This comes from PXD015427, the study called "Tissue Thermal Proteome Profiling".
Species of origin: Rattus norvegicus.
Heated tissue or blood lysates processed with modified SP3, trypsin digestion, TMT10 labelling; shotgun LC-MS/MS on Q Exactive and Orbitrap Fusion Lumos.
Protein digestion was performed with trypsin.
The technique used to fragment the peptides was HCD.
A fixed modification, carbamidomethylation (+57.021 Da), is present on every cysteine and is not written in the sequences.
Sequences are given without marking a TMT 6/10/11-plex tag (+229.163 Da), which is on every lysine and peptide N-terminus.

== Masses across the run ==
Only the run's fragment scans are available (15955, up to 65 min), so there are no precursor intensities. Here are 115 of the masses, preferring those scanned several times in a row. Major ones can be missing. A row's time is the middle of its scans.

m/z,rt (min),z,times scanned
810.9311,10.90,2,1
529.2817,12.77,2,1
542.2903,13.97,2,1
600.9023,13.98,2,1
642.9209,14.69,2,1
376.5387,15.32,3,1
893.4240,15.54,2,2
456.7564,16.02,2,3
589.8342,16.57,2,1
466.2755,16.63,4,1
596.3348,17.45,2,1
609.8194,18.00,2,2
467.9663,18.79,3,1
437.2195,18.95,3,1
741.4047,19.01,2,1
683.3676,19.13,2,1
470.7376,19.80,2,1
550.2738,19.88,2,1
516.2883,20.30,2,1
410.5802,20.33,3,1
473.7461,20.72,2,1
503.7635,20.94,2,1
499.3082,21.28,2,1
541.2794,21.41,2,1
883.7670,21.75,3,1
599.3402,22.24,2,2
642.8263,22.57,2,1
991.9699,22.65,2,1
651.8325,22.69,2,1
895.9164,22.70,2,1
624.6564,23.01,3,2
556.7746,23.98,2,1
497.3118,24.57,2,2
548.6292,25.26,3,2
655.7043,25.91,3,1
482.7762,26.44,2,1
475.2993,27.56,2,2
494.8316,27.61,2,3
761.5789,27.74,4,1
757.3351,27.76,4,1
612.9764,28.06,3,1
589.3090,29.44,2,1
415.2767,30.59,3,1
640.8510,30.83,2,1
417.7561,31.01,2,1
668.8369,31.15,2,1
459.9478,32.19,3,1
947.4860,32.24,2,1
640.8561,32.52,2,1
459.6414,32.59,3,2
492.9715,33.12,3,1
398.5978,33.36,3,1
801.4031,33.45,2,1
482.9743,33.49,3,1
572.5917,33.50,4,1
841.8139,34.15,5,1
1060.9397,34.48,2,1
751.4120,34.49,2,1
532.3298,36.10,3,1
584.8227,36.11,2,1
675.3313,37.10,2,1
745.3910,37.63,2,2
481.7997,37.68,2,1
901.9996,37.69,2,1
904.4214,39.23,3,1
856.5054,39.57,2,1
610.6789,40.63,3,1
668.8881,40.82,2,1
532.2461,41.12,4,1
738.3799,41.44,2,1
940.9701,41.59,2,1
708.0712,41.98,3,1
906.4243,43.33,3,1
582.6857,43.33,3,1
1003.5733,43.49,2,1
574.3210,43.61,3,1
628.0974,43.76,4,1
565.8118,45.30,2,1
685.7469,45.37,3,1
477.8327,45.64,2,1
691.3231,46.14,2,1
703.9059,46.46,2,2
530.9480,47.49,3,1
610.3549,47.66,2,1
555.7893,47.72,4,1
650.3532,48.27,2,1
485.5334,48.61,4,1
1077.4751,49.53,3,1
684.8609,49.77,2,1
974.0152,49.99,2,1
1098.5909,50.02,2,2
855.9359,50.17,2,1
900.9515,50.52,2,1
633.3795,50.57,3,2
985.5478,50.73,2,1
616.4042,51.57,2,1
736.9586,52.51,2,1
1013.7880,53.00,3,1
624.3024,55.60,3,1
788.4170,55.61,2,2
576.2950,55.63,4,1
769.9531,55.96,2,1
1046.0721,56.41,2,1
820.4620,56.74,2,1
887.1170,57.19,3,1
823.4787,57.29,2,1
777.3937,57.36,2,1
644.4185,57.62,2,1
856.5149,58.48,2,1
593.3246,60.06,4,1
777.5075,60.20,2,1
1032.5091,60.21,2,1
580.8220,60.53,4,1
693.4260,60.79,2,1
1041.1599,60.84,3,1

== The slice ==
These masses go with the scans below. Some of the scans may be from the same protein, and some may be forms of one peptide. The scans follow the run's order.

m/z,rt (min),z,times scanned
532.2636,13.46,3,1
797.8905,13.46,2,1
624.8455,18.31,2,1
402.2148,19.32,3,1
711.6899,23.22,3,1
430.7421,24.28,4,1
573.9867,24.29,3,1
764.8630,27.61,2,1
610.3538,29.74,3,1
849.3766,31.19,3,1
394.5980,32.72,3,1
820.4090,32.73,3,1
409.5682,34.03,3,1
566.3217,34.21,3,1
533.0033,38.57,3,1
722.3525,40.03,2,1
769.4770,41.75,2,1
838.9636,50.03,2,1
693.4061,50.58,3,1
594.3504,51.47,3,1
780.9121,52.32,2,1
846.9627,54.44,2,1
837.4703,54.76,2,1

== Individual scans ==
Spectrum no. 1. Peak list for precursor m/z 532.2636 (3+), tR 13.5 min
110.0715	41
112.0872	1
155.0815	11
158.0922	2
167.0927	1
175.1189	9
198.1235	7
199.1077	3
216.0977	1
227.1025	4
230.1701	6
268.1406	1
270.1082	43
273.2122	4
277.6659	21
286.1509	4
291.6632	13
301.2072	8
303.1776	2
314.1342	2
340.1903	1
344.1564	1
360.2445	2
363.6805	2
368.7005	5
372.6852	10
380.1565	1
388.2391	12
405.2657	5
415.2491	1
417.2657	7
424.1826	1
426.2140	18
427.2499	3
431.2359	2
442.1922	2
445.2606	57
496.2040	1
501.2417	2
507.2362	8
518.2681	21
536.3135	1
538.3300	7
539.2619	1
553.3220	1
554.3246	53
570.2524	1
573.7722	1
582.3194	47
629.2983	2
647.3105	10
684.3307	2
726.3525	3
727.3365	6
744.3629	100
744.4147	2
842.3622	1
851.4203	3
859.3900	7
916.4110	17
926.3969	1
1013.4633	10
Peptide candidates:
- ASGHPGDPESQQR (very high)
Protein: Talin 1 (Tln1, G3V852)
Fragment assignments:
110.0715	41	imm H
112.0872	1	imm R-NH3
155.0815	11	internal PG
158.0922	2	y1-NH3
167.0927	1	none
175.1189	9	y1
198.1235	7	none
199.1077	3	internal PE-CO
216.0977	1	internal SQ
227.1025	4	internal PE
230.1701	6	cleaved tag
268.1406	1	none
270.1082	43	internal PGD
273.2122	4	a1
277.6659	21	none
286.1509	4	y2-NH3
291.6632	13	b4²⁺
301.2072	8	b1
303.1776	2	y2
314.1342	2	internal PES
340.1903	1	b5²⁺
344.1564	1	internal SQQ
360.2445	2	a2
363.6805	2	y6-H2O²⁺
368.7005	5	b6²⁺
372.6852	10	y6²⁺
380.1565	1	none
388.2391	12	b2
405.2657	5	none
415.2491	1	none
417.2657	7	a3
424.1826	1	none
426.2140	18	b7²⁺
427.2499	3	b3-H2O
431.2359	2	y3
442.1922	2	internal PESQ
445.2606	57	b3
496.2040	1	internal PGDPE
501.2417	2	y4-NH3
507.2362	8	y9²⁺
518.2681	21	y4
536.3135	1	none
538.3300	7	none
539.2619	1	b9²⁺
553.3220	1	none
554.3246	53	a4
570.2524	1	internal PESQQ
573.7722	1	b10-H2O²⁺
582.3194	47	b4
629.2983	2	y5-H2O
647.3105	10	y5
684.3307	2	none
726.3525	3	y6-H2O
727.3365	6	y6-NH3
744.3629	100	y6
744.4147	2	none
842.3622	1	y7-NH3
851.4203	3	b7
859.3900	7	y7
916.4110	17	y8
926.3969	1	none
1013.4633	10	y9

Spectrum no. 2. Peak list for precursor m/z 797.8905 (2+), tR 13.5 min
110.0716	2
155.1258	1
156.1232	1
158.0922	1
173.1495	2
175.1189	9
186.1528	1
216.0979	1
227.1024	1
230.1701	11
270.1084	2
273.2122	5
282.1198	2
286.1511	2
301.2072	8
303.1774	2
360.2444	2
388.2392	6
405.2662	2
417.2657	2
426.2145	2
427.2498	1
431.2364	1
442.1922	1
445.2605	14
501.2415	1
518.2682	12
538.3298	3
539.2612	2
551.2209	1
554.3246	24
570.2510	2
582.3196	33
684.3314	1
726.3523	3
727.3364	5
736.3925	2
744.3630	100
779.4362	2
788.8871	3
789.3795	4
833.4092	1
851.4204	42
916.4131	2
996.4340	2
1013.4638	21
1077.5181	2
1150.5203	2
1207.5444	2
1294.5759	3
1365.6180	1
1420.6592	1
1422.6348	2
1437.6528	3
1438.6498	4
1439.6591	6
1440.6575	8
Same neutral mass as scan 1, at another charge and at about the same time. Recurring here: that scan's b9²⁺, y1, y2, y3, y4, y6, y8 and y9.
Peptide candidates:
- ASGHPGDPESQQR (very high)
Protein: Talin 1 (Tln1, G3V852)
Fragment assignments:
110.0716	2	imm H
155.1258	1	none
156.1232	1	none
158.0922	1	y1-NH3
173.1495	2	none
175.1189	9	y1
186.1528	1	none
216.0979	1	internal SQ
227.1024	1	internal PE
230.1701	11	cleaved tag
270.1084	2	internal PGD
273.2122	5	a1
282.1198	2	internal SGH
286.1511	2	y2-NH3
301.2072	8	b1
303.1774	2	y2
360.2444	2	a2
388.2392	6	b2
405.2662	2	none
417.2657	2	a3
426.2145	2	b7²⁺
427.2498	1	b3-H2O
431.2364	1	y3
442.1922	1	internal PESQ
445.2605	14	b3
501.2415	1	y4-NH3
518.2682	12	y4
538.3298	3	none
539.2612	2	b9²⁺
551.2209	1	none
554.3246	24	a4
570.2510	2	internal PESQQ
582.3196	33	b4
684.3314	1	none
726.3523	3	y6-H2O
727.3364	5	y6-NH3
736.3925	2	b6
744.3630	100	y6
779.4362	2	none
788.8871	3	p-H2O²⁺
789.3795	4	p-NH3²⁺
833.4092	1	b7-H2O
851.4204	42	b7
916.4131	2	y8
996.4340	2	y9-NH3
1013.4638	21	y9
1077.5181	2	b9
1150.5203	2	y10
1207.5444	2	y11
1294.5759	3	y12
1365.6180	1	none
1420.6592	1	b12
1422.6348	2	none
1437.6528	3	none
1438.6498	4	none
1439.6591	6	none
1440.6575	8	none

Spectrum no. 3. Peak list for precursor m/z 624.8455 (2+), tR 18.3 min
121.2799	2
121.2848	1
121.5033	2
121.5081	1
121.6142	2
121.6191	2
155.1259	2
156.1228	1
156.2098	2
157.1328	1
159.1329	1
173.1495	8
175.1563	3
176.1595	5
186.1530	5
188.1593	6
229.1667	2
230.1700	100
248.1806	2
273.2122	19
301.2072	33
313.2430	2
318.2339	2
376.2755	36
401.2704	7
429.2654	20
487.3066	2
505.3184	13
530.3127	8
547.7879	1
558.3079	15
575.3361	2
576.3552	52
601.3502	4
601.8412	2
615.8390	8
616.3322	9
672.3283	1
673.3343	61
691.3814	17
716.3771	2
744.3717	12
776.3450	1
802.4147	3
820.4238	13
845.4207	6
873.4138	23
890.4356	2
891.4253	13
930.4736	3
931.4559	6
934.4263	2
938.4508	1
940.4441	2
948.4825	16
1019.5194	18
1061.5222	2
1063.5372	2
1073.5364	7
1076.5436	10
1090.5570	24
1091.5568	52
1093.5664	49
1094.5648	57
Peptide candidates:
- AQEDAEK (very high)
Protein: Rab GTPase-binding effector protein 1 (Rabep1, O35550)
Fragment assignments:
121.2799	2	none
121.2848	1	none
121.5033	2	none
121.5081	1	none
121.6142	2	none
121.6191	2	none
155.1259	2	none
156.1228	1	none
156.2098	2	none
157.1328	1	none
159.1329	1	none
173.1495	8	none
175.1563	3	none
176.1595	5	none
186.1530	5	none
188.1593	6	none
229.1667	2	none
230.1700	100	cleaved tag
248.1806	2	none
273.2122	19	a1
301.2072	33	b1
313.2430	2	none
318.2339	2	none
376.2755	36	y1
401.2704	7	a2
429.2654	20	b2
487.3066	2	y2-H2O
505.3184	13	y2
530.3127	8	a3
547.7879	1	none
558.3079	15	b3
575.3361	2	none
576.3552	52	y3
601.3502	4	none
601.8412	2	none
615.8390	8	p-H2O²⁺
616.3322	9	p-NH3²⁺
672.3283	1	none
673.3343	61	b4
691.3814	17	y4
716.3771	2	a5
744.3717	12	b5
776.3450	1	none
802.4147	3	y5-H2O
820.4238	13	y5
845.4207	6	a6
873.4138	23	b6
890.4356	2	none
891.4253	13	none
930.4736	3	y6-H2O
931.4559	6	y6-NH3
934.4263	2	none
938.4508	1	none
940.4441	2	none
948.4825	16	y6
1019.5194	18	none
1061.5222	2	none
1063.5372	2	none
1073.5364	7	none
1076.5436	10	none
1090.5570	24	none
1091.5568	52	none
1093.5664	49	none
1094.5648	57	none

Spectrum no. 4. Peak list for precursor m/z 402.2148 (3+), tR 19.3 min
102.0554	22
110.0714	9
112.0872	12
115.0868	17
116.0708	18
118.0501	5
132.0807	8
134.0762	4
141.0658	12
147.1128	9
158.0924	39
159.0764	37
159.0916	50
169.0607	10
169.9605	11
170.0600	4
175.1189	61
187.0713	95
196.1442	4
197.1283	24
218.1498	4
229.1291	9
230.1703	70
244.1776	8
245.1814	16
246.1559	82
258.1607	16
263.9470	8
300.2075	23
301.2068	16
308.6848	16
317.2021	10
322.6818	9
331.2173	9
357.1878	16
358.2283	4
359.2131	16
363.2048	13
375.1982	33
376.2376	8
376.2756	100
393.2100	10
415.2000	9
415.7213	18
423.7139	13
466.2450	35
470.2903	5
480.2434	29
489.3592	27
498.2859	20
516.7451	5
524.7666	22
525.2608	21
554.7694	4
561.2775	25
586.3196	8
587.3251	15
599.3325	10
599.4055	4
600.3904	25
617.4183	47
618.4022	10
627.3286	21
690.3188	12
Peptide candidates:
- EREWEAR (very high)
Protein: A-kinase anchor protein 13 (Akap13, F1M3G7)
Fragment assignments:
102.0554	22	imm E
110.0714	9	none
112.0872	12	imm R-NH3
115.0868	17	none
116.0708	18	none
118.0501	5	none
132.0807	8	none
134.0762	4	none
141.0658	12	none
147.1128	9	none
158.0924	39	y1-NH3
159.0764	37	none
159.0916	50	imm W
169.0607	10	none
169.9605	11	none
170.0600	4	none
175.1189	61	y1
187.0713	95	none
196.1442	4	none
197.1283	24	none
218.1498	4	none
229.1291	9	y2-NH3
230.1703	70	cleaved tag
244.1776	8	none
245.1814	16	none
246.1559	82	y2
258.1607	16	b2²⁺
263.9470	8	none
300.2075	23	none
301.2068	16	none
308.6848	16	none
317.2021	10	none
322.6818	9	b3²⁺
331.2173	9	a1
357.1878	16	y3-H2O
358.2283	4	none
359.2131	16	b1
363.2048	13	none
375.1982	33	y3
376.2376	8	none
376.2756	100	none
393.2100	10	none
415.2000	9	y6-NH3²⁺
415.7213	18	b4²⁺
423.7139	13	y6²⁺
466.2450	35	none
470.2903	5	none
480.2434	29	b5²⁺
489.3592	27	none
498.2859	20	b2-NH3
516.7451	5	none
524.7666	22	none
525.2608	21	none
554.7694	4	none
561.2775	25	y4
586.3196	8	none
587.3251	15	none
599.3325	10	none
599.4055	4	none
600.3904	25	none
617.4183	47	none
618.4022	10	none
627.3286	21	b3-NH3
690.3188	12	y5

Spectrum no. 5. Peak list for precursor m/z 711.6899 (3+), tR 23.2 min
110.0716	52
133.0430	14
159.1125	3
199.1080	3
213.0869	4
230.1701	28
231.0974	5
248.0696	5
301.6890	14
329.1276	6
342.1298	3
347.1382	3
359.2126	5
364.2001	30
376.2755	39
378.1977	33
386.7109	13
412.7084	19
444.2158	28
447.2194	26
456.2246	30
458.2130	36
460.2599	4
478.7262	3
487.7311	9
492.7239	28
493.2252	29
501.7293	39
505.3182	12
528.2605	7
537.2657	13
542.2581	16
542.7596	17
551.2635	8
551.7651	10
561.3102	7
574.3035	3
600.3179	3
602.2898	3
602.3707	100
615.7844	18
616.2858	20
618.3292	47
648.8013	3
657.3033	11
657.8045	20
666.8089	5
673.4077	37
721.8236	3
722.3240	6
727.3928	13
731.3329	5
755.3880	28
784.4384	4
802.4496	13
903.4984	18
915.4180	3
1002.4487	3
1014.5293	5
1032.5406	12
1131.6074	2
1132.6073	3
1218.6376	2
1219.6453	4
Peptide candidates:
- ETTGHCSVETEAPEK (very high)
Protein: A-kinase anchor protein 13 (Akap13, F1M3G7)
Fragment assignments:
110.0716	52	imm H
133.0430	14	imm C(cam)
159.1125	3	none
199.1080	3	none
213.0869	4	internal ET-H2O
230.1701	28	cleaved tag
231.0974	5	internal ET
248.0696	5	internal CS
301.6890	14	y3²⁺
329.1276	6	internal CSV-H2O
342.1298	3	none
347.1382	3	internal CSV
359.2126	5	b1
364.2001	30	none
376.2755	39	y1
378.1977	33	b5²⁺
386.7109	13	none
412.7084	19	none
444.2158	28	none
447.2194	26	none
456.2246	30	none
458.2130	36	b6²⁺
460.2599	4	b2
478.7262	3	none
487.7311	9	none
492.7239	28	b7-H2O²⁺
493.2252	29	b7-H2O²⁺+i
501.7293	39	b7²⁺
505.3182	12	y2
528.2605	7	none
537.2657	13	none
542.2581	16	b8-H2O²⁺
542.7596	17	b8-H2O²⁺+i
551.2635	8	b8²⁺
551.7651	10	b8²⁺+i
561.3102	7	b3
574.3035	3	none
600.3179	3	b4-H2O
602.2898	3	none
602.3707	100	y3
615.7844	18	b9²⁺
616.2858	20	b9²⁺+i
618.3292	47	b4
648.8013	3	none
657.3033	11	b10-H2O²⁺
657.8045	20	none
666.8089	5	none
673.4077	37	y4
721.8236	3	b11-H2O²⁺
722.3240	6	none
727.3928	13	a5
731.3329	5	none
755.3880	28	b5
784.4384	4	y5-H2O
802.4496	13	y5
903.4984	18	y6
915.4180	3	b6
1002.4487	3	b7
1014.5293	5	y7-H2O
1032.5406	12	y7
1131.6074	2	y8
1132.6073	3	y8+i
1218.6376	2	y9
1219.6453	4	none

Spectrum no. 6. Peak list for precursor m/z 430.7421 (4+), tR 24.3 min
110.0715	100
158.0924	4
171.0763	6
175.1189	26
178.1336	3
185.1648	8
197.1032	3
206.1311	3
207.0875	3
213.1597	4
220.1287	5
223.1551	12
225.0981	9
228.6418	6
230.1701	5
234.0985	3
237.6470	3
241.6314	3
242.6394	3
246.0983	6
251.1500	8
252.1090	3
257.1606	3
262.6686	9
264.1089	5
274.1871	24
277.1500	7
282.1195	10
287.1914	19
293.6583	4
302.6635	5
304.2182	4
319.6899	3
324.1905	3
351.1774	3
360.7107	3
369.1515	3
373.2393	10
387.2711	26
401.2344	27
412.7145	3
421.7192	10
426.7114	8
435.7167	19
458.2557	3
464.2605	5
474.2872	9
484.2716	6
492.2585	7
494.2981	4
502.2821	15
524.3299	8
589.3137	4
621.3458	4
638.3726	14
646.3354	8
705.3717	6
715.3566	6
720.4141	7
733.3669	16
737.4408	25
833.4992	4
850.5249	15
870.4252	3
Peptide candidates:
- GNTSGSHIVNHLVR (very high)
Protein: Regulator of nonsense transcripts 1 (Upf1, A0A0U1RS25)
Fragment assignments:
110.0715	100	imm H
158.0924	4	y1-NH3
171.0763	6	none
175.1189	26	y1
178.1336	3	none
185.1648	8	internal IV-CO
197.1032	3	internal SH-CO
206.1311	3	none
207.0875	3	internal SH-H2O
213.1597	4	internal IV
220.1287	5	none
223.1551	12	internal HI-CO
225.0981	9	internal SH
228.6418	6	none
230.1701	5	cleaved tag
234.0985	3	none
237.6470	3	none
241.6314	3	none
242.6394	3	none
246.0983	6	none
251.1500	8	internal HI
252.1090	3	internal NH
257.1606	3	y2-NH3
262.6686	9	y4²⁺
264.1089	5	internal GSH-H2O
274.1871	24	y2
277.1500	7	none
282.1195	10	internal GSH
287.1914	19	b1
293.6583	4	none
302.6635	5	none
304.2182	4	none
319.6899	3	y5²⁺
324.1905	3	none
351.1774	3	internal VNH
360.7107	3	y6-NH3²⁺
369.1515	3	internal SGSH
373.2393	10	a2
387.2711	26	y3
401.2344	27	b2
412.7145	3	none
421.7192	10	none
426.7114	8	b7-H2O²⁺
435.7167	19	b7²⁺
458.2557	3	none
464.2605	5	internal HIVN
474.2872	9	a3
484.2716	6	b3-H2O
492.2585	7	b8²⁺
494.2981	4	y8²⁺
502.2821	15	b3
524.3299	8	y4
589.3137	4	b4
621.3458	4	y5-NH3
638.3726	14	y5
646.3354	8	b5
705.3717	6	a6
715.3566	6	b6-H2O
720.4141	7	y6-NH3
733.3669	16	b6
737.4408	25	y6
833.4992	4	y7-NH3
850.5249	15	y7
870.4252	3	b7

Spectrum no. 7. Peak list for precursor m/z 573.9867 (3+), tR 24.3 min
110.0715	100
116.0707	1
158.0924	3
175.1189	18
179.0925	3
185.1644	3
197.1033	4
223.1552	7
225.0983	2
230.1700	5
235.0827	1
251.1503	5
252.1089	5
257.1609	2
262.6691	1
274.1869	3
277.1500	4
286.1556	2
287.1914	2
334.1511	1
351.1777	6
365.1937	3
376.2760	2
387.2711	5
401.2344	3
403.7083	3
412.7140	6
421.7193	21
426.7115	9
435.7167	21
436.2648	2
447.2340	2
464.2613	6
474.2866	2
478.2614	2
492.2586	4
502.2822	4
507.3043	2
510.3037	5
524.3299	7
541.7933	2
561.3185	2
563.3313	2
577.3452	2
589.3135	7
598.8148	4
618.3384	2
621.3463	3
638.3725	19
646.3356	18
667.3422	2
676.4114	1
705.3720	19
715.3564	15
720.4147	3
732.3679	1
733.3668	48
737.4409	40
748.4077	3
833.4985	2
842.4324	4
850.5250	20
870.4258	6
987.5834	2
Same neutral mass as scan 6, at another charge and at about the same time. Shared peaks include that scan's y1, y2, y3, y4, y4²⁺, y5, y6 and y7.
Peptide candidates:
- GNTSGSHIVNHLVR (very high)
Protein: Regulator of nonsense transcripts 1 (Upf1, A0A0U1RS25)
Fragment assignments:
110.0715	100	imm H
116.0707	1	none
158.0924	3	y1-NH3
175.1189	18	y1
179.0925	3	none
185.1644	3	none
197.1033	4	internal SH-CO
223.1552	7	internal HI-CO
225.0983	2	internal SH
230.1700	5	cleaved tag
235.0827	1	none
251.1503	5	internal HI
252.1089	5	internal NH
257.1609	2	y2-NH3
262.6691	1	y4²⁺
274.1869	3	y2
277.1500	4	none
286.1556	2	none
287.1914	2	b1
334.1511	1	none
351.1777	6	internal VNH
365.1937	3	internal NHL
376.2760	2	none
387.2711	5	y3
401.2344	3	b2
403.7083	3	none
412.7140	6	none
421.7193	21	none
426.7115	9	b7-H2O²⁺
435.7167	21	b7²⁺
436.2648	2	none
447.2340	2	none
464.2613	6	internal HIVN
474.2866	2	a3
478.2614	2	none
492.2586	4	b8²⁺
502.2822	4	b3
507.3043	2	y4-NH3
510.3037	5	none
524.3299	7	y4
541.7933	2	b9²⁺
561.3185	2	a4
563.3313	2	none
577.3452	2	none
589.3135	7	b4
598.8148	4	b10²⁺
618.3384	2	a5
621.3463	3	y5-NH3
638.3725	19	y5
646.3356	18	b5
667.3422	2	b11²⁺
676.4114	1	none
705.3720	19	a6
715.3564	15	b6-H2O
720.4147	3	y6-NH3
732.3679	1	none
733.3668	48	b6
737.4409	40	y6
748.4077	3	none
833.4985	2	y7-NH3
842.4324	4	a7
850.5250	20	y7
870.4258	6	b7
987.5834	2	y8

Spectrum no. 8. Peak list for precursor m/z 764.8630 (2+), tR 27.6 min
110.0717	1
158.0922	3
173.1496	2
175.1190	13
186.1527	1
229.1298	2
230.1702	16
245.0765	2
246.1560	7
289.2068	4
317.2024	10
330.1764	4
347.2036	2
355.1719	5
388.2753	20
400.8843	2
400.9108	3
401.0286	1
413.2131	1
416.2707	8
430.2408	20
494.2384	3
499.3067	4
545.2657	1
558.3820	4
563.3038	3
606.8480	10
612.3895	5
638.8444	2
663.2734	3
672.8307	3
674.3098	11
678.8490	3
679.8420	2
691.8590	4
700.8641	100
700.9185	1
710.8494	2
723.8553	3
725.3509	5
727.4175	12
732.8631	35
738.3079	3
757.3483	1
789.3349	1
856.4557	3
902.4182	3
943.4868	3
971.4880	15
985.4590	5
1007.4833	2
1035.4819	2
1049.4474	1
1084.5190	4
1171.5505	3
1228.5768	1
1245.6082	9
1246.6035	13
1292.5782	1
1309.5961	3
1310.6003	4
Peptide candidates:
- SVM[+15.9949]IDEDM[+15.9949]TAR (very high)
Protein: Scaffold protein ILK (Ilk, Q99J82)
Fragment assignments:
110.0717	1	none
158.0922	3	y1-NH3
173.1496	2	none
175.1190	13	y1
186.1527	1	none
229.1298	2	y2-NH3
230.1702	16	cleaved tag
245.0765	2	none
246.1560	7	y2
289.2068	4	a1
317.2024	10	b1
330.1764	4	y3-NH3
347.2036	2	y3
355.1719	5	none
388.2753	20	a2
400.8843	2	none
400.9108	3	none
401.0286	1	none
413.2131	1	none
416.2707	8	b2
430.2408	20	y4-CH4SO
494.2384	3	y4
499.3067	4	b3-CH4SO
545.2657	1	y5-CH4SO
558.3820	4	none
563.3038	3	b3
606.8480	10	none
612.3895	5	b4-CH4SO
638.8444	2	none
663.2734	3	none
672.8307	3	none
674.3098	11	y6-CH4SO
678.8490	3	none
679.8420	2	none
691.8590	4	none
700.8641	100	none
700.9185	1	none
710.8494	2	none
723.8553	3	none
725.3509	5	none
727.4175	12	b5-CH4SO
732.8631	35	p-CH4SO²⁺
738.3079	3	y6
757.3483	1	none
789.3349	1	y7-CH4SO
856.4557	3	b6-CH4SO
902.4182	3	y8-CH4SO
943.4868	3	none
971.4880	15	b7-CH4SO
985.4590	5	none
1007.4833	2	none
1035.4819	2	b7
1049.4474	1	none
1084.5190	4	none
1171.5505	3	none
1228.5768	1	none
1245.6082	9	none
1246.6035	13	none
1292.5782	1	none
1309.5961	3	none
1310.6003	4	none

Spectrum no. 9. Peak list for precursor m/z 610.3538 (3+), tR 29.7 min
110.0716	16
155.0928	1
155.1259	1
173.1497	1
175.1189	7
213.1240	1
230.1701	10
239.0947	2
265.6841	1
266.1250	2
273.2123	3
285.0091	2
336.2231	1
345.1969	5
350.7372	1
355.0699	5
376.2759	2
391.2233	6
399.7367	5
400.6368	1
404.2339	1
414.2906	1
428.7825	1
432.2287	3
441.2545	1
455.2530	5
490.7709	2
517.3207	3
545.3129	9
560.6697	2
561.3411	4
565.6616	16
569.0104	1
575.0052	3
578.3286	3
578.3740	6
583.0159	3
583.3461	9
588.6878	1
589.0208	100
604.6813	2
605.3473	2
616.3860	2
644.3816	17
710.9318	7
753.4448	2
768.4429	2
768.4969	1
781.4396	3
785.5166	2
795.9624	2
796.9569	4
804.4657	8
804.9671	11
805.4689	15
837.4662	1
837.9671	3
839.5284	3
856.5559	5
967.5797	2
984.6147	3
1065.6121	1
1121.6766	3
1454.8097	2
Peptide candidates:
- DSIVHQAGM[+15.9949]LKR (very high)
Protein: Actin-related protein 2/3 complex subunit 2 (Arpc2, P85970)
Fragment assignments:
110.0716	16	imm H
155.0928	1	none
155.1259	1	none
173.1497	1	none
175.1189	7	y1
213.1240	1	none
230.1701	10	cleaved tag
239.0947	2	none
265.6841	1	none
266.1250	2	none
273.2123	3	none
285.0091	2	none
336.2231	1	none
345.1969	5	b1
350.7372	1	none
355.0699	5	none
376.2759	2	none
391.2233	6	b5²⁺
399.7367	5	none
400.6368	1	none
404.2339	1	a2
414.2906	1	none
428.7825	1	none
432.2287	3	b2
441.2545	1	none
455.2530	5	b6²⁺
490.7709	2	b7²⁺
517.3207	3	a3
545.3129	9	b3
560.6697	2	none
561.3411	4	none
565.6616	16	none
569.0104	1	none
575.0052	3	none
578.3286	3	none
578.3740	6	none
583.0159	3	none
583.3461	9	none
588.6878	1	none
589.0208	100	p-CH4SO³⁺
604.6813	2	p-NH3³⁺
605.3473	2	none
616.3860	2	a4
644.3816	17	b4
710.9318	7	none
753.4448	2	a5
768.4429	2	none
768.4969	1	none
781.4396	3	b5
785.5166	2	y5-CH4SO
795.9624	2	none
796.9569	4	none
804.4657	8	none
804.9671	11	none
805.4689	15	none
837.4662	1	none
837.9671	3	none
839.5284	3	none
856.5559	5	y6-CH4SO
967.5797	2	none
984.6147	3	y7-CH4SO
1065.6121	1	none
1121.6766	3	y8-CH4SO
1454.8097	2	none

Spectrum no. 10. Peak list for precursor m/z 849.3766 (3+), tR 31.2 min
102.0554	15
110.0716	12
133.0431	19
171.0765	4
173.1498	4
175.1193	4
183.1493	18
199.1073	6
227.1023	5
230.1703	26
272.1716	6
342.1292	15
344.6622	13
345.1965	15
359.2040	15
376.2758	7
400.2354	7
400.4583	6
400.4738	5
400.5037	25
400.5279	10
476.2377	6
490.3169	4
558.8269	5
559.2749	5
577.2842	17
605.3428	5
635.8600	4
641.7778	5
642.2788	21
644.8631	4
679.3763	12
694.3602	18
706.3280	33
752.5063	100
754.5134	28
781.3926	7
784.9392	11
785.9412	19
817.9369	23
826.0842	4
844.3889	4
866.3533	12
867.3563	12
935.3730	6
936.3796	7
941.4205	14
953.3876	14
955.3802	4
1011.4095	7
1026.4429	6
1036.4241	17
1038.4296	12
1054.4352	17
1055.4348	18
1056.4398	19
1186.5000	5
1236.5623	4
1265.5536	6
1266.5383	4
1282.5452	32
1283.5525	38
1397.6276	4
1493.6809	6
Peptide candidates:
- DMTECSTPLPEDCSPTHSPR (very high)
Protein: A-kinase anchor protein 13 (Akap13, F1M3G7)
Fragment assignments:
102.0554	15	imm E
110.0716	12	imm H
133.0431	19	imm C(cam)
171.0765	4	none
173.1498	4	none
175.1193	4	y1
183.1493	18	none
199.1073	6	none
227.1023	5	none
230.1703	26	cleaved tag
272.1716	6	y2
342.1292	15	internal PED
344.6622	13	none
345.1965	15	b1
359.2040	15	y3
376.2758	7	none
400.2354	7	none
400.4583	6	none
400.4738	5	none
400.5037	25	none
400.5279	10	none
476.2377	6	b2
490.3169	4	none
558.8269	5	none
559.2749	5	b3-H2O
577.2842	17	b3
605.3428	5	none
635.8600	4	none
641.7778	5	y11²⁺
642.2788	21	none
644.8631	4	none
679.3763	12	none
694.3602	18	y6
706.3280	33	b4
752.5063	100	none
754.5134	28	none
781.3926	7	y7
784.9392	11	none
785.9412	19	none
817.9369	23	none
826.0842	4	none
844.3889	4	none
866.3533	12	b5
867.3563	12	b5+i
935.3730	6	b6-H2O
936.3796	7	none
941.4205	14	y8
953.3876	14	b6
955.3802	4	none
1011.4095	7	none
1026.4429	6	a7
1036.4241	17	b7-H2O
1038.4296	12	y9-H2O
1054.4352	17	b7
1055.4348	18	b7+i
1056.4398	19	y9
1186.5000	5	b19²⁺
1236.5623	4	none
1265.5536	6	none
1266.5383	4	none
1282.5452	32	y11
1283.5525	38	y11+i
1397.6276	4	none
1493.6809	6	none

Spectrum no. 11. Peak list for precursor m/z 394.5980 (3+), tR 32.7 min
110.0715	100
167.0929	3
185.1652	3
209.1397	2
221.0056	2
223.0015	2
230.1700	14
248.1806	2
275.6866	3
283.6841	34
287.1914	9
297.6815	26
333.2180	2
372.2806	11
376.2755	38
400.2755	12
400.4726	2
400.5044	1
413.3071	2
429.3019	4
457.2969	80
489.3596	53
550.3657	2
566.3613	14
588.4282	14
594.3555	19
Peptide candidates:
- GIGHVIK (very high)
Protein: Regulator of nonsense transcripts 1 (Upf1, A0A0U1RS25)
Fragment assignments:
110.0715	100	imm H
167.0929	3	none
185.1652	3	none
209.1397	2	none
221.0056	2	none
223.0015	2	none
230.1700	14	cleaved tag
248.1806	2	none
275.6866	3	none
283.6841	34	none
287.1914	9	b1
297.6815	26	b4²⁺
333.2180	2	none
372.2806	11	a2
376.2755	38	y1
400.2755	12	b2
400.4726	2	none
400.5044	1	none
413.3071	2	none
429.3019	4	a3
457.2969	80	b3
489.3596	53	y2
550.3657	2	none
566.3613	14	a4
588.4282	14	y3
594.3555	19	b4

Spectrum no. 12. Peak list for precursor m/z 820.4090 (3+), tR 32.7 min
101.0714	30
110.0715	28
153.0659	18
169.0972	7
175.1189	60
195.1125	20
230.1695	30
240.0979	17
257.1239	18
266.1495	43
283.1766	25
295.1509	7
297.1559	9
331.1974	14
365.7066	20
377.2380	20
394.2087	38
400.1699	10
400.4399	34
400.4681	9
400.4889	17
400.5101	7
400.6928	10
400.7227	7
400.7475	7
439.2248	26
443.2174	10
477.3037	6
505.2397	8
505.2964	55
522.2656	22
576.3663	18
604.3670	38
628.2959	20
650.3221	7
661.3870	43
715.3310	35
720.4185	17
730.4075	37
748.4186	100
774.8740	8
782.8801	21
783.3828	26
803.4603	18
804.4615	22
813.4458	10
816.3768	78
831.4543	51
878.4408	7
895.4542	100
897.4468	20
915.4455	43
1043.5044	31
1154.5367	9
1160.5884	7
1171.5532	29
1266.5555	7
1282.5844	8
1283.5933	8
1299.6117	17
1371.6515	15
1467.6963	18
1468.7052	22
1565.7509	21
Peptide candidates:
- FQVGSM[+15.9949]PPAQQQVTSGQMHR (very high)
Protein: Talin 1 (Tln1, G3V852)
Fragment assignments:
101.0714	30	imm Q
110.0715	28	imm H
153.0659	18	none
169.0972	7	internal PA
175.1189	60	y1
195.1125	20	internal PP
230.1695	30	cleaved tag
240.0979	17	none
257.1239	18	internal QQ
266.1495	43	internal PPA
283.1766	25	none
295.1509	7	y2-NH3
297.1559	9	internal PAQ
331.1974	14	none
365.7066	20	none
377.2380	20	b1
394.2087	38	internal PPAQ
400.1699	10	none
400.4399	34	none
400.4681	9	none
400.4889	17	none
400.5101	7	none
400.6928	10	none
400.7227	7	none
400.7475	7	none
439.2248	26	none
443.2174	10	y3
477.3037	6	a2
505.2397	8	none
505.2964	55	b2
522.2656	22	internal PPAQQ
576.3663	18	a3
604.3670	38	b3
628.2959	20	y5
650.3221	7	internal PPAQQQ
661.3870	43	b4
715.3310	35	y6
720.4185	17	a5
730.4075	37	b5-H2O
748.4186	100	b5
774.8740	8	none
782.8801	21	y14²⁺
783.3828	26	y14²⁺+i
803.4603	18	none
804.4615	22	none
813.4458	10	none
816.3768	78	y7
831.4543	51	b6-CH4SO
878.4408	7	none
895.4542	100	b6
897.4468	20	none
915.4455	43	y8
1043.5044	31	y9
1154.5367	9	y10-NH3
1160.5884	7	b9
1171.5532	29	y10
1266.5555	7	none
1282.5844	8	y11-NH3
1283.5933	8	y11-NH3+i
1299.6117	17	y11
1371.6515	15	none
1467.6963	18	y13
1468.7052	22	y13+i
1565.7509	21	none

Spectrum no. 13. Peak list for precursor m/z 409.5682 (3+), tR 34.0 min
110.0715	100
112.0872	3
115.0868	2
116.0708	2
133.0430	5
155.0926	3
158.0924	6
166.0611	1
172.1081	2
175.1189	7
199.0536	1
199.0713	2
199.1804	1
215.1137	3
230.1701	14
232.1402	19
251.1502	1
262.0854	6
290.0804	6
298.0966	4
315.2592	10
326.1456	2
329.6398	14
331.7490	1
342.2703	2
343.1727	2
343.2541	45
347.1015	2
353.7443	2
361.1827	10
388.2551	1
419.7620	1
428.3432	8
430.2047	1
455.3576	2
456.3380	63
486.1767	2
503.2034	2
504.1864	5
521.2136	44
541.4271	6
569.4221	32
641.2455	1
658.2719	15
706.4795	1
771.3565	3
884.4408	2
Peptide candidates:
- LLLHCEGR (very high)
Protein: Cell adhesion molecule 3 (Cadm3, Q1WIM3)
Fragment assignments:
110.0715	100	imm H
112.0872	3	imm R-NH3
115.0868	2	none
116.0708	2	none
133.0430	5	imm C(cam)
155.0926	3	none
158.0924	6	y1-NH3
166.0611	1	none
172.1081	2	none
175.1189	7	y1
199.0536	1	none
199.0713	2	none
199.1804	1	none
215.1137	3	y2-NH3
230.1701	14	cleaved tag
232.1402	19	y2
251.1502	1	internal LH
262.0854	6	internal CE-CO
290.0804	6	internal CE
298.0966	4	internal HC
315.2592	10	a1
326.1456	2	none
329.6398	14	y5²⁺
331.7490	1	none
342.2703	2	none
343.1727	2	y3-H2O
343.2541	45	b1
347.1015	2	internal CEG
353.7443	2	b4²⁺
361.1827	10	y3
388.2551	1	none
419.7620	1	none
428.3432	8	a2
430.2047	1	none
455.3576	2	none
456.3380	63	b2
486.1767	2	none
503.2034	2	y4-H2O
504.1864	5	y4-NH3
521.2136	44	y4
541.4271	6	a3
569.4221	32	b3
641.2455	1	y5-NH3
658.2719	15	y5
706.4795	1	b4
771.3565	3	y6
884.4408	2	y7

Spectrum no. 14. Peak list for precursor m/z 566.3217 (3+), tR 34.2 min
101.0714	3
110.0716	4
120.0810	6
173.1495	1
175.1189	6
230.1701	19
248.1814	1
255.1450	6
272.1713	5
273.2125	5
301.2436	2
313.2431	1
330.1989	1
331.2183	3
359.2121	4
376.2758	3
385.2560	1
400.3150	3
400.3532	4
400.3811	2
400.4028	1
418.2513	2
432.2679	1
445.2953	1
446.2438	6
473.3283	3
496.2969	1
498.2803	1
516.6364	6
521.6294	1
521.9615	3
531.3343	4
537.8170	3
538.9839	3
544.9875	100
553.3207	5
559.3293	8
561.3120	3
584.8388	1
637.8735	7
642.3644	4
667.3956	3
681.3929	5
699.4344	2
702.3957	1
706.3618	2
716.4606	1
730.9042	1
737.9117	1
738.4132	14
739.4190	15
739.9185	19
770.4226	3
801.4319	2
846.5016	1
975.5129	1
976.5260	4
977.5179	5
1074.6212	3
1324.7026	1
Peptide candidates:
- ESLM[+15.9949]QFSKPR (very high)
Protein: Regulator of nonsense transcripts 1 (Upf1, A0A0U1RS25)
Fragment assignments:
101.0714	3	imm Q
110.0716	4	none
120.0810	6	imm F
173.1495	1	none
175.1189	6	y1
230.1701	19	cleaved tag
248.1814	1	none
255.1450	6	y2-NH3
272.1713	5	y2
273.2125	5	none
301.2436	2	none
313.2431	1	none
330.1989	1	none
331.2183	3	a1
359.2121	4	b1
376.2758	3	none
385.2560	1	none
400.3150	3	none
400.3532	4	none
400.3811	2	none
400.4028	1	none
418.2513	2	a2
432.2679	1	y5²⁺
445.2953	1	none
446.2438	6	b2
473.3283	3	none
496.2969	1	y6²⁺
498.2803	1	none
516.6364	6	none
521.6294	1	none
521.9615	3	none
531.3343	4	a3
537.8170	3	none
538.9839	3	none
544.9875	100	p-CH4SO³⁺
553.3207	5	none
559.3293	8	b3
561.3120	3	none
584.8388	1	none
637.8735	7	none
642.3644	4	b4-CH4SO
667.3956	3	none
681.3929	5	none
699.4344	2	y4-NH3
702.3957	1	none
706.3618	2	b4
716.4606	1	y4
730.9042	1	none
737.9117	1	none
738.4132	14	none
739.4190	15	none
739.9185	19	none
770.4226	3	b5-CH4SO
801.4319	2	none
846.5016	1	y5-NH3
975.5129	1	none
976.5260	4	none
977.5179	5	none
1074.6212	3	y7-CH4SO
1324.7026	1	none

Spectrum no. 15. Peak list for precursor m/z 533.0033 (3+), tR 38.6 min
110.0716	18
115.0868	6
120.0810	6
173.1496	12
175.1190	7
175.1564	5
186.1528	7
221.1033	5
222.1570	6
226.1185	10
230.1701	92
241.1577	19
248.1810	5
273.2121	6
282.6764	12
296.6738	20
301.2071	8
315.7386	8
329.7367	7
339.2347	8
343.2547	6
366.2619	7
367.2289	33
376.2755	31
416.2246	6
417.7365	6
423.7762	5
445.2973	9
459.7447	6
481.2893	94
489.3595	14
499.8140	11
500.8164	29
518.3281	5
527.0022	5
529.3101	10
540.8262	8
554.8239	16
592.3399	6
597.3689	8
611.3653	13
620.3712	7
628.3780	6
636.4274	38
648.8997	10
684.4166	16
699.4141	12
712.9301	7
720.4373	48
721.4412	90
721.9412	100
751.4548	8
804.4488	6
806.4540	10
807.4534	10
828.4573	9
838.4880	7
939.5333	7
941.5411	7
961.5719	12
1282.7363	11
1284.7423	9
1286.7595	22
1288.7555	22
Peptide candidates:
- AKTSDFLK (very high)
Protein: Actin-related protein 2/3 complex subunit 2 (Arpc2, P85970)
Fragment assignments:
110.0716	18	none
115.0868	6	none
120.0810	6	imm F
173.1496	12	none
175.1190	7	none
175.1564	5	none
186.1528	7	none
221.1033	5	none
222.1570	6	none
226.1185	10	none
230.1701	92	cleaved tag
241.1577	19	none
248.1810	5	none
273.2121	6	a1
282.6764	12	none
296.6738	20	none
301.2071	8	b1
315.7386	8	none
329.7367	7	b2²⁺
339.2347	8	none
343.2547	6	none
366.2619	7	none
367.2289	33	y4-H2O²⁺
376.2755	31	y1
416.2246	6	none
417.7365	6	none
423.7762	5	b4²⁺
445.2973	9	none
459.7447	6	none
481.2893	94	b5²⁺
489.3595	14	y2
499.8140	11	none
500.8164	29	none
518.3281	5	none
527.0022	5	p-H2O³⁺
529.3101	10	none
540.8262	8	none
554.8239	16	b6²⁺
592.3399	6	none
597.3689	8	none
611.3653	13	b7²⁺
620.3712	7	none
628.3780	6	none
636.4274	38	y3
648.8997	10	y7²⁺
684.4166	16	none
699.4141	12	none
712.9301	7	none
720.4373	48	none
721.4412	90	none
721.9412	100	none
751.4548	8	y4
804.4488	6	none
806.4540	10	none
807.4534	10	none
828.4573	9	none
838.4880	7	y5
939.5333	7	y6
941.5411	7	none
961.5719	12	b5
1282.7363	11	none
1284.7423	9	none
1286.7595	22	none
1288.7555	22	none

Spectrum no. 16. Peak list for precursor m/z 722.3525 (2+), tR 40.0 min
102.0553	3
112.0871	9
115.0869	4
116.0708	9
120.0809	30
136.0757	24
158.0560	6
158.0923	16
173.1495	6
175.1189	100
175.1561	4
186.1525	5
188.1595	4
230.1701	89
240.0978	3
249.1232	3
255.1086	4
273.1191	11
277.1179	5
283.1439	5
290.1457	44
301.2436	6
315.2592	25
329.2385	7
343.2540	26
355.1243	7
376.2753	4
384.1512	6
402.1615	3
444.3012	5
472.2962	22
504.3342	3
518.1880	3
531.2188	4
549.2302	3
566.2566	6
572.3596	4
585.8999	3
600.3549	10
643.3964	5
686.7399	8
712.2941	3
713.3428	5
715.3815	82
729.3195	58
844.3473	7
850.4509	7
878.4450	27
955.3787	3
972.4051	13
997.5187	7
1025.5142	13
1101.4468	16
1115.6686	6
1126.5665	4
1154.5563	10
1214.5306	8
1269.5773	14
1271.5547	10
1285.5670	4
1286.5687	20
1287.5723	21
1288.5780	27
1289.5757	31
Peptide candidates:
- IEQDYFEDR (very high)
Protein: Metaxin-2 (Mtx2, F7FAZ7)
Fragment assignments:
102.0553	3	imm E
112.0871	9	imm R-NH3
115.0869	4	none
116.0708	9	none
120.0809	30	imm F
136.0757	24	imm Y
158.0560	6	none
158.0923	16	y1-NH3
173.1495	6	none
175.1189	100	y1
175.1561	4	none
186.1525	5	none
188.1595	4	none
230.1701	89	cleaved tag
240.0978	3	none
249.1232	3	internal FE-CO
255.1086	4	none
273.1191	11	y2-NH3
277.1179	5	internal FE
283.1439	5	none
290.1457	44	y2
301.2436	6	none
315.2592	25	a1
329.2385	7	none
343.2540	26	b1
355.1243	7	none
376.2753	4	none
384.1512	6	none
402.1615	3	y3-NH3
444.3012	5	a2
472.2962	22	b2
504.3342	3	none
518.1880	3	none
531.2188	4	none
549.2302	3	y4-NH3
566.2566	6	y4
572.3596	4	a3
585.8999	3	none
600.3549	10	b3
643.3964	5	none
686.7399	8	none
712.2941	3	y5-NH3
713.3428	5	p-H2O²⁺
715.3815	82	b4
729.3195	58	y5
844.3473	7	y6
850.4509	7	a5
878.4450	27	b5
955.3787	3	y7-NH3
972.4051	13	y7
997.5187	7	a6
1025.5142	13	b6
1101.4468	16	y8
1115.6686	6	none
1126.5665	4	a7
1154.5563	10	b7
1214.5306	8	none
1269.5773	14	b8
1271.5547	10	none
1285.5670	4	none
1286.5687	20	none
1287.5723	21	none
1288.5780	27	none
1289.5757	31	none

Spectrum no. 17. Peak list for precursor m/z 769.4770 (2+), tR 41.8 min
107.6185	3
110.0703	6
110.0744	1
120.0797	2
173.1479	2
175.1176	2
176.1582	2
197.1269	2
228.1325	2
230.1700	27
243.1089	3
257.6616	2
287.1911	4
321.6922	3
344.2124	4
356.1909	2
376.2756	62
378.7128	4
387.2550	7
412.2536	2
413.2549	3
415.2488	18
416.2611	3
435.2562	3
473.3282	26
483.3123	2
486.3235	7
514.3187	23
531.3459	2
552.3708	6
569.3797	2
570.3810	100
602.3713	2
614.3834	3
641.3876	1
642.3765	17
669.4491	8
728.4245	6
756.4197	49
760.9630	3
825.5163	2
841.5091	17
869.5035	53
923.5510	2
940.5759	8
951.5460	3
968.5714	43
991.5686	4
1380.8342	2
Peptide candidates:
- GGAVQNLVPPK (very high)
Protein: A-kinase anchor protein 13 (Akap13, F1M3G7)
Fragment assignments:
107.6185	3	none
110.0703	6	none
110.0744	1	none
120.0797	2	none
173.1479	2	none
175.1176	2	none
176.1582	2	none
197.1269	2	internal VP
228.1325	2	internal VQ
230.1700	27	cleaved tag
243.1089	3	internal QN
257.6616	2	none
287.1911	4	b1
321.6922	3	none
344.2124	4	b2
356.1909	2	internal QNL
376.2756	62	y1
378.7128	4	none
387.2550	7	a3
412.2536	2	none
413.2549	3	none
415.2488	18	b3
416.2611	3	none
435.2562	3	none
473.3282	26	y2
483.3123	2	none
486.3235	7	a4
514.3187	23	b4
531.3459	2	none
552.3708	6	y3-H2O
569.3797	2	none
570.3810	100	y3
602.3713	2	none
614.3834	3	a5
641.3876	1	none
642.3765	17	b5
669.4491	8	y4
728.4245	6	a6
756.4197	49	b6
760.9630	3	p-NH3²⁺
825.5163	2	none
841.5091	17	a7
869.5035	53	b7
923.5510	2	none
940.5759	8	a8
951.5460	3	b8-NH3
968.5714	43	b8
991.5686	4	none
1380.8342	2	none

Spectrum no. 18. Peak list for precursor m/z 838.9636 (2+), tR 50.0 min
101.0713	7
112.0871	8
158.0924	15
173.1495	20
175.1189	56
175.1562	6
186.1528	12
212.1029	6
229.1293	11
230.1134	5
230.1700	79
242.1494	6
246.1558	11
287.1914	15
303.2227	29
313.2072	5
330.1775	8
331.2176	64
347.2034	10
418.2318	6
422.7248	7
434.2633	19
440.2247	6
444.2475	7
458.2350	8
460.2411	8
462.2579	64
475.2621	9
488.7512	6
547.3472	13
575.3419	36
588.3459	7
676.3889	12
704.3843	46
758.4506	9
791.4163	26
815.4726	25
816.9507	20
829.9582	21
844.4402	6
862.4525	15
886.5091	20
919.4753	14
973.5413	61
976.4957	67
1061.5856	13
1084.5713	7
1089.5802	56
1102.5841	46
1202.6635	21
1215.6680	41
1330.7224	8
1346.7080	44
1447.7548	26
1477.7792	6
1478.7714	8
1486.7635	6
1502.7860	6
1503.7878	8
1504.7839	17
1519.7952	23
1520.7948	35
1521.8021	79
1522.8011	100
Peptide candidates:
- TMLESAGGLIQTAR (very high)
Protein: Talin 1 (Tln1, G3V852)
Fragment assignments:
101.0713	7	imm Q
112.0871	8	imm R-NH3
158.0924	15	y1-NH3
173.1495	20	none
175.1189	56	y1
175.1562	6	none
186.1528	12	none
212.1029	6	internal QT-H2O
229.1293	11	y2-NH3
230.1134	5	internal QT
230.1700	79	cleaved tag
242.1494	6	internal IQ
246.1558	11	y2
287.1914	15	none
303.2227	29	a1
313.2072	5	none
330.1775	8	y3-NH3
331.2176	64	b1
347.2034	10	y3
418.2318	6	none
422.7248	7	none
434.2633	19	a2
440.2247	6	none
444.2475	7	b2-H2O
458.2350	8	y4-NH3
460.2411	8	none
462.2579	64	b2
475.2621	9	y4
488.7512	6	none
547.3472	13	a3
575.3419	36	b3
588.3459	7	y5
676.3889	12	a4
704.3843	46	b4
758.4506	9	y7
791.4163	26	b5
815.4726	25	y8
816.9507	20	none
829.9582	21	p-H2O²⁺
844.4402	6	b6-H2O
862.4525	15	b6
886.5091	20	y9
919.4753	14	b7
973.5413	61	y10
976.4957	67	b8
1061.5856	13	a9
1084.5713	7	y11-H2O
1089.5802	56	b9
1102.5841	46	y11
1202.6635	21	b10
1215.6680	41	y12
1330.7224	8	b11
1346.7080	44	y13
1447.7548	26	none
1477.7792	6	none
1478.7714	8	none
1486.7635	6	none
1502.7860	6	none
1503.7878	8	none
1504.7839	17	none
1519.7952	23	none
1520.7948	35	none
1521.8021	79	none
1522.8011	100	none

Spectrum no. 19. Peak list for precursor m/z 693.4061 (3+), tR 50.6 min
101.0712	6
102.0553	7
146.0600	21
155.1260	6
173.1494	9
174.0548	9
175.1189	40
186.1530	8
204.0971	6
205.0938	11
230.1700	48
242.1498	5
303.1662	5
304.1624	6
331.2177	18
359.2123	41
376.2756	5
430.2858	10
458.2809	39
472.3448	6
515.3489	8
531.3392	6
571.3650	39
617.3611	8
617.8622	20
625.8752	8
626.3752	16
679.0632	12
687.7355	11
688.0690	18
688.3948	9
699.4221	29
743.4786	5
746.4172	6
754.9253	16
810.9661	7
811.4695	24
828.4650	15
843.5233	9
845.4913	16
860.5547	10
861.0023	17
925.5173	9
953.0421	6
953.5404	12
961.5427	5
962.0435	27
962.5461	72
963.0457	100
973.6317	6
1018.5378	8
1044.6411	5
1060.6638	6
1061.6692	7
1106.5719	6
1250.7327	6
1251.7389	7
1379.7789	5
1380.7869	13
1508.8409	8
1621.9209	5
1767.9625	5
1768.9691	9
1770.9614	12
Peptide candidates:
- EVIQEW[+3.9949]SLTNIKR (high)
Protein: Talin 1 (Tln1, G3V852)
Fragment assignments:
101.0712	6	imm Q
102.0553	7	imm E
146.0600	21	none
155.1260	6	none
173.1494	9	none
174.0548	9	none
175.1189	40	y1
186.1530	8	none
204.0971	6	none
205.0938	11	none
230.1700	48	cleaved tag
242.1498	5	none
303.1662	5	none
304.1624	6	none
331.2177	18	a1
359.2123	41	b1
376.2756	5	none
430.2858	10	a2
458.2809	39	b2
472.3448	6	none
515.3489	8	y2-NH3
531.3392	6	none
571.3650	39	b3
617.3611	8	y8-NH3²⁺
617.8622	20	none
625.8752	8	y8²⁺
626.3752	16	none
679.0632	12	none
687.7355	11	p-NH3³⁺
688.0690	18	p-NH3³⁺+i
688.3948	9	none
699.4221	29	b4
743.4786	5	none
746.4172	6	none
754.9253	16	none
810.9661	7	y11²⁺
811.4695	24	none
828.4650	15	b5
843.5233	9	y5-NH3
845.4913	16	none
860.5547	10	y5
861.0023	17	none
925.5173	9	none
953.0421	6	none
953.5404	12	none
961.5427	5	none
962.0435	27	none
962.5461	72	none
963.0457	100	none
973.6317	6	y6
1018.5378	8	b6
1044.6411	5	none
1060.6638	6	y7
1061.6692	7	y7+i
1106.5719	6	none
1250.7327	6	y8
1251.7389	7	y8+i
1379.7789	5	y9
1380.7869	13	none
1508.8409	8	none
1621.9209	5	none
1767.9625	5	none
1768.9691	9	none
1770.9614	12	none

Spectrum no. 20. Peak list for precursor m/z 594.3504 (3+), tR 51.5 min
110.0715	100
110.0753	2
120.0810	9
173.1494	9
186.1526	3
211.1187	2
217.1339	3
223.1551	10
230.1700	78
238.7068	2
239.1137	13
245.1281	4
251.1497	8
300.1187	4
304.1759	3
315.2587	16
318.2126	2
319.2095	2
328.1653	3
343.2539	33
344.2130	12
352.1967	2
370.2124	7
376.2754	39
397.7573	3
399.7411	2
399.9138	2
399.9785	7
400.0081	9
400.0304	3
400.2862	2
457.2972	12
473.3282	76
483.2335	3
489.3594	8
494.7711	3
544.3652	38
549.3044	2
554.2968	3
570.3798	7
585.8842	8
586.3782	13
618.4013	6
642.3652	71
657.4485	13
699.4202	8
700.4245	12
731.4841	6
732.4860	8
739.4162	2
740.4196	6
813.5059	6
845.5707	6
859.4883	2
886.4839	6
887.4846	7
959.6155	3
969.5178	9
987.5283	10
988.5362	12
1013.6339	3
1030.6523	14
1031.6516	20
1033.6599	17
Peptide candidates:
- LPSDPFTHLAPK (very high)
Protein: Endoribonuclease Dicer (Dicer1, A6JER2)
Fragment assignments:
110.0715	100	imm H
110.0753	2	none
120.0810	9	imm F
173.1494	9	none
186.1526	3	none
211.1187	2	internal TH-CO
217.1339	3	internal PF-CO
223.1551	10	internal HL-CO
230.1700	78	cleaved tag
238.7068	2	none
239.1137	13	internal TH
245.1281	4	internal PF
251.1497	8	internal HL
300.1187	4	internal PSD
304.1759	3	none
315.2587	16	a1
318.2126	2	none
319.2095	2	none
328.1653	3	none
343.2539	33	b1
344.2130	12	none
352.1967	2	internal THL
370.2124	7	none
376.2754	39	y1
397.7573	3	y5²⁺
399.7411	2	none
399.9138	2	none
399.9785	7	none
400.0081	9	none
400.0304	3	none
400.2862	2	none
457.2972	12	none
473.3282	76	y2
483.2335	3	internal PFTH
489.3594	8	none
494.7711	3	none
544.3652	38	y3
549.3044	2	none
554.2968	3	none
570.3798	7	none
585.8842	8	none
586.3782	13	none
618.4013	6	none
642.3652	71	b4
657.4485	13	y4
699.4202	8	none
700.4245	12	none
731.4841	6	none
732.4860	8	none
739.4162	2	b5
740.4196	6	none
813.5059	6	none
845.5707	6	none
859.4883	2	none
886.4839	6	b6
887.4846	7	none
959.6155	3	none
969.5178	9	b7-H2O
987.5283	10	b7
988.5362	12	b7+i
1013.6339	3	none
1030.6523	14	none
1031.6516	20	none
1033.6599	17	none

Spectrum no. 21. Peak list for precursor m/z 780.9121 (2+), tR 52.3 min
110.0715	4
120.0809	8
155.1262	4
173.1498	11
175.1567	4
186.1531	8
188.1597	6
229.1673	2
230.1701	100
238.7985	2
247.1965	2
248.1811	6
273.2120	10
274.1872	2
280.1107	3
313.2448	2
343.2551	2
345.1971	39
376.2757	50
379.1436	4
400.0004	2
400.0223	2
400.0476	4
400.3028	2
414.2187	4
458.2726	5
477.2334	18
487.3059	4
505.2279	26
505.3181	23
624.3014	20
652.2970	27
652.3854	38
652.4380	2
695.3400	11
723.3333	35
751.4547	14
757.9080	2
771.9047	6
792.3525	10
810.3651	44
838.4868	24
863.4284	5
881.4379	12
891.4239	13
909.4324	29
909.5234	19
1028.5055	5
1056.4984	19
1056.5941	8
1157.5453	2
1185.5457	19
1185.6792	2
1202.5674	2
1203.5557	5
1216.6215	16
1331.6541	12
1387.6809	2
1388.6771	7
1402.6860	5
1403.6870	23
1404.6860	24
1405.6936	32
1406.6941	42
Peptide candidates:
- N[+0.9840]CFASVFEK (very high)
Protein: Actin-related protein 2/3 complex subunit 2 (Arpc2, P85970)
Fragment assignments:
110.0715	4	none
120.0809	8	imm F
155.1262	4	none
173.1498	11	none
175.1567	4	none
186.1531	8	none
188.1597	6	none
229.1673	2	none
230.1701	100	cleaved tag
238.7985	2	none
247.1965	2	none
248.1811	6	none
273.2120	10	none
274.1872	2	none
280.1107	3	none
313.2448	2	none
343.2551	2	none
345.1971	39	b1
376.2757	50	y1
379.1436	4	internal CFA
400.0004	2	none
400.0223	2	none
400.0476	4	none
400.3028	2	none
414.2187	4	none
458.2726	5	none
477.2334	18	a2
487.3059	4	y2-H2O
505.2279	26	b2
505.3181	23	y2
624.3014	20	a3
652.2970	27	b3
652.3854	38	y3
652.4380	2	none
695.3400	11	a4
723.3333	35	b4
751.4547	14	y4
757.9080	2	none
771.9047	6	p-H2O²⁺
792.3525	10	b5-H2O
810.3651	44	b5
838.4868	24	y5
863.4284	5	none
881.4379	12	a6
891.4239	13	b6-H2O
909.4324	29	b6
909.5234	19	y6
1028.5055	5	a7
1056.4984	19	b7
1056.5941	8	y7
1157.5453	2	a8
1185.5457	19	b8
1185.6792	2	none
1202.5674	2	none
1203.5557	5	none
1216.6215	16	y8
1331.6541	12	none
1387.6809	2	none
1388.6771	7	none
1402.6860	5	none
1403.6870	23	none
1404.6860	24	none
1405.6936	32	none
1406.6941	42	none

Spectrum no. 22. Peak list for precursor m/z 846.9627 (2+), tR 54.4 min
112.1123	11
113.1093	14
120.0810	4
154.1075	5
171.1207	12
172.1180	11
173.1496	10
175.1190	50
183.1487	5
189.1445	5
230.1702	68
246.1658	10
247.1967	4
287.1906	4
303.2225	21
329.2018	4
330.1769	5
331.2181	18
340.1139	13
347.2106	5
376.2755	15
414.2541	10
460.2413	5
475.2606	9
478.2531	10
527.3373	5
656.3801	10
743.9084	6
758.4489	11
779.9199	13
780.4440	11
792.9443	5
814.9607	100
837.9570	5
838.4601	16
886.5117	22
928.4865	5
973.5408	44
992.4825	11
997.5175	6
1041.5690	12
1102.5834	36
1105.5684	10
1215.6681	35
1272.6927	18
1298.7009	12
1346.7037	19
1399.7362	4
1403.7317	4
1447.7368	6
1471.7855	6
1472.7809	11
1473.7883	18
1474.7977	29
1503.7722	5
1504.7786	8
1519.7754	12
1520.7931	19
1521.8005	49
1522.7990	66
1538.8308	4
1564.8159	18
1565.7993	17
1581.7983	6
Against scan 18, the neutral mass is about 16.00 Da heavier. Recurring here: that scan's b1, y1, y4, y7, y9, y10, y11 and y12. Shifted by that mass: that scan's b2 to 478.25, b8 to 992.48, b9 to 1105.57, b11 to 1346.70.
Peptide candidates:
- TM[+15.9949]LESAGGLIQTAR (very high)
Protein: Talin 1 (Tln1, G3V852)
Fragment assignments:
112.1123	11	none
113.1093	14	none
120.0810	4	none
154.1075	5	none
171.1207	12	none
172.1180	11	none
173.1496	10	none
175.1190	50	y1
183.1487	5	none
189.1445	5	none
230.1702	68	cleaved tag
246.1658	10	none
247.1967	4	none
287.1906	4	none
303.2225	21	a1
329.2018	4	none
330.1769	5	y3-NH3
331.2181	18	b1
340.1139	13	none
347.2106	5	none
376.2755	15	none
414.2541	10	b2-CH4SO
460.2413	5	b2-H2O
475.2606	9	y4
478.2531	10	b2
527.3373	5	b3-CH4SO
656.3801	10	b4-CH4SO
743.9084	6	none
758.4489	11	y7
779.9199	13	none
780.4440	11	none
792.9443	5	none
814.9607	100	p-CH4SO²⁺
837.9570	5	p-H2O²⁺
838.4601	16	none
886.5117	22	y9
928.4865	5	b8-CH4SO
973.5408	44	y10
992.4825	11	b8
997.5175	6	none
1041.5690	12	b9-CH4SO
1102.5834	36	y11
1105.5684	10	b9
1215.6681	35	y12
1272.6927	18	none
1298.7009	12	y13-CH4SO
1346.7037	19	b11
1399.7362	4	none
1403.7317	4	none
1447.7368	6	none
1471.7855	6	none
1472.7809	11	none
1473.7883	18	none
1474.7977	29	none
1503.7722	5	none
1504.7786	8	none
1519.7754	12	none
1520.7931	19	none
1521.8005	49	none
1522.7990	66	none
1538.8308	4	none
1564.8159	18	none
1565.7993	17	none
1581.7983	6	none

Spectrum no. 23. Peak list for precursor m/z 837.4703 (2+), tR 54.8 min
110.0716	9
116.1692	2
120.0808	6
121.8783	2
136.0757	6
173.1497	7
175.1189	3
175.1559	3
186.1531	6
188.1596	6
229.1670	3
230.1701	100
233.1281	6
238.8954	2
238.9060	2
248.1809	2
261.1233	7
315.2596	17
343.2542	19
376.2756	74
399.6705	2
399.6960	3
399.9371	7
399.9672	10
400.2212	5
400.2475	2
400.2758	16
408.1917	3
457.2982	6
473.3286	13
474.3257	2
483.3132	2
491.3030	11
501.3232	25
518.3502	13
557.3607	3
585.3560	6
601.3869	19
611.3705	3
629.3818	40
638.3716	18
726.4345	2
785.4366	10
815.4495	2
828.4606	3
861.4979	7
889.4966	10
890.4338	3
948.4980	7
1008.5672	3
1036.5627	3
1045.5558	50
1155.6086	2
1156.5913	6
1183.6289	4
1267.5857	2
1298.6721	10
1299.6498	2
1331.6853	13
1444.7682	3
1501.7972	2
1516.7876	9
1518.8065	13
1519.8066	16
Peptide candidates:
- LGTQPYFFDK (very high)
Protein: Metaxin-2 (Mtx2, F7FAZ7)
Fragment assignments:
110.0716	9	none
116.1692	2	none
120.0808	6	imm F
121.8783	2	none
136.0757	6	imm Y
173.1497	7	none
175.1189	3	none
175.1559	3	none
186.1531	6	none
188.1596	6	none
229.1670	3	none
230.1701	100	cleaved tag
233.1281	6	internal PY-CO
238.8954	2	none
238.9060	2	none
248.1809	2	none
261.1233	7	internal PY
315.2596	17	a1
343.2542	19	b1
376.2756	74	y1
399.6705	2	none
399.6960	3	none
399.9371	7	none
399.9672	10	none
400.2212	5	none
400.2475	2	none
400.2758	16	b2
408.1917	3	internal PYF
457.2982	6	none
473.3286	13	a3
474.3257	2	none
483.3132	2	b3-H2O
491.3030	11	y2
501.3232	25	b3
518.3502	13	none
557.3607	3	none
585.3560	6	none
601.3869	19	a4
611.3705	3	b4-H2O
629.3818	40	b4
638.3716	18	y3
726.4345	2	b5
785.4366	10	y4
815.4495	2	none
828.4606	3	p-H2O²⁺
861.4979	7	a6
889.4966	10	b6
890.4338	3	none
948.4980	7	y5
1008.5672	3	a7
1036.5627	3	b7
1045.5558	50	y6
1155.6086	2	y7-H2O
1156.5913	6	y7-NH3
1183.6289	4	b8
1267.5857	2	none
1298.6721	10	b9
1299.6498	2	none
1331.6853	13	y9
1444.7682	3	none
1501.7972	2	none
1516.7876	9	none
1518.8065	13	none
1519.8066	16	none

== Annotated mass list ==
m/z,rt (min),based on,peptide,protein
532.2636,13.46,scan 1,ASGHPGDPESQQR,Tln1
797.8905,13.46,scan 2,ASGHPGDPESQQR,Tln1
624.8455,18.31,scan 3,AQEDAEK,Rabep1
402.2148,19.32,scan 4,EREWEAR,Akap13
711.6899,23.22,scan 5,ETTGHCSVETEAPEK,Akap13
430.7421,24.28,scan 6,GNTSGSHIVNHLVR,Upf1
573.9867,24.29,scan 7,GNTSGSHIVNHLVR,Upf1
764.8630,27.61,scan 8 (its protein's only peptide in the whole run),SVM[+15.9949]IDEDM[+15.9949]TAR,Ilk (rests on one peptide)
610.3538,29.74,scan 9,DSIVHQAGM[+15.9949]LKR,Arpc2
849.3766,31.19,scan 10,DMTECSTPLPEDCSPTHSPR,Akap13
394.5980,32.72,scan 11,GIGHVIK,Upf1
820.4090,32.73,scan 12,FQVGSM[+15.9949]PPAQQQVTSGQMHR,Tln1
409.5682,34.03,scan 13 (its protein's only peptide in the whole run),LLLHCEGR,Cadm3 (rests on one peptide)
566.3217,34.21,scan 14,ESLM[+15.9949]QFSKPR,Upf1
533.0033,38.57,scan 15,AKTSDFLK,Arpc2
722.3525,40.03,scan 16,IEQDYFEDR,Mtx2
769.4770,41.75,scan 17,GGAVQNLVPPK,Akap13
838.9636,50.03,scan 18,TMLESAGGLIQTAR,Tln1
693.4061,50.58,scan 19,EVIQEW[+3.9949]SLTNIKR,Tln1
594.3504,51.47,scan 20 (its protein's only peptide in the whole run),LPSDPFTHLAPK,Dicer1 (rests on one peptide)
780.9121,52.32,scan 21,N[+0.9840]CFASVFEK,Arpc2
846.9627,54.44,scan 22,TM[+15.9949]LESAGGLIQTAR,Tln1
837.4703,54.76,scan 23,LGTQPYFFDK,Mtx2

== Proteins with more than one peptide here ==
- Scans 1, 2, 12, 18, 19 and 22: 4 peptides of Talin 1 (Tln1, G3V852). These scans cover residues 346-358, 512-531, 1221-1233 and 1654-1667 of its 2590 residues.
- Scans 4, 5, 10 and 17: 4 peptides of A-kinase anchor protein 13 (Akap13, F1M3G7). These scans cover residues 990-1000, 1279-1293, 2332-2351 and 2550-2556 of its 2760 residues.
- Scans 6, 7, 11 and 14: 3 peptides of Regulator of nonsense transcripts 1 (Upf1, A0A0U1RS25). These scans cover residues 144-157, 382-388 and 914-923 of its 1124 residues.
- Scans 9, 15 and 21: 3 peptides of Actin-related protein 2/3 complex subunit 2 (Arpc2, P85970). These scans cover residues 107-127 and 268-275 of its 300 residues.
- Scans 16 and 23: 2 peptides of Metaxin-2 (Mtx2, F7FAZ7). These scans cover residues 197-206 and 249-257 of its 263 residues.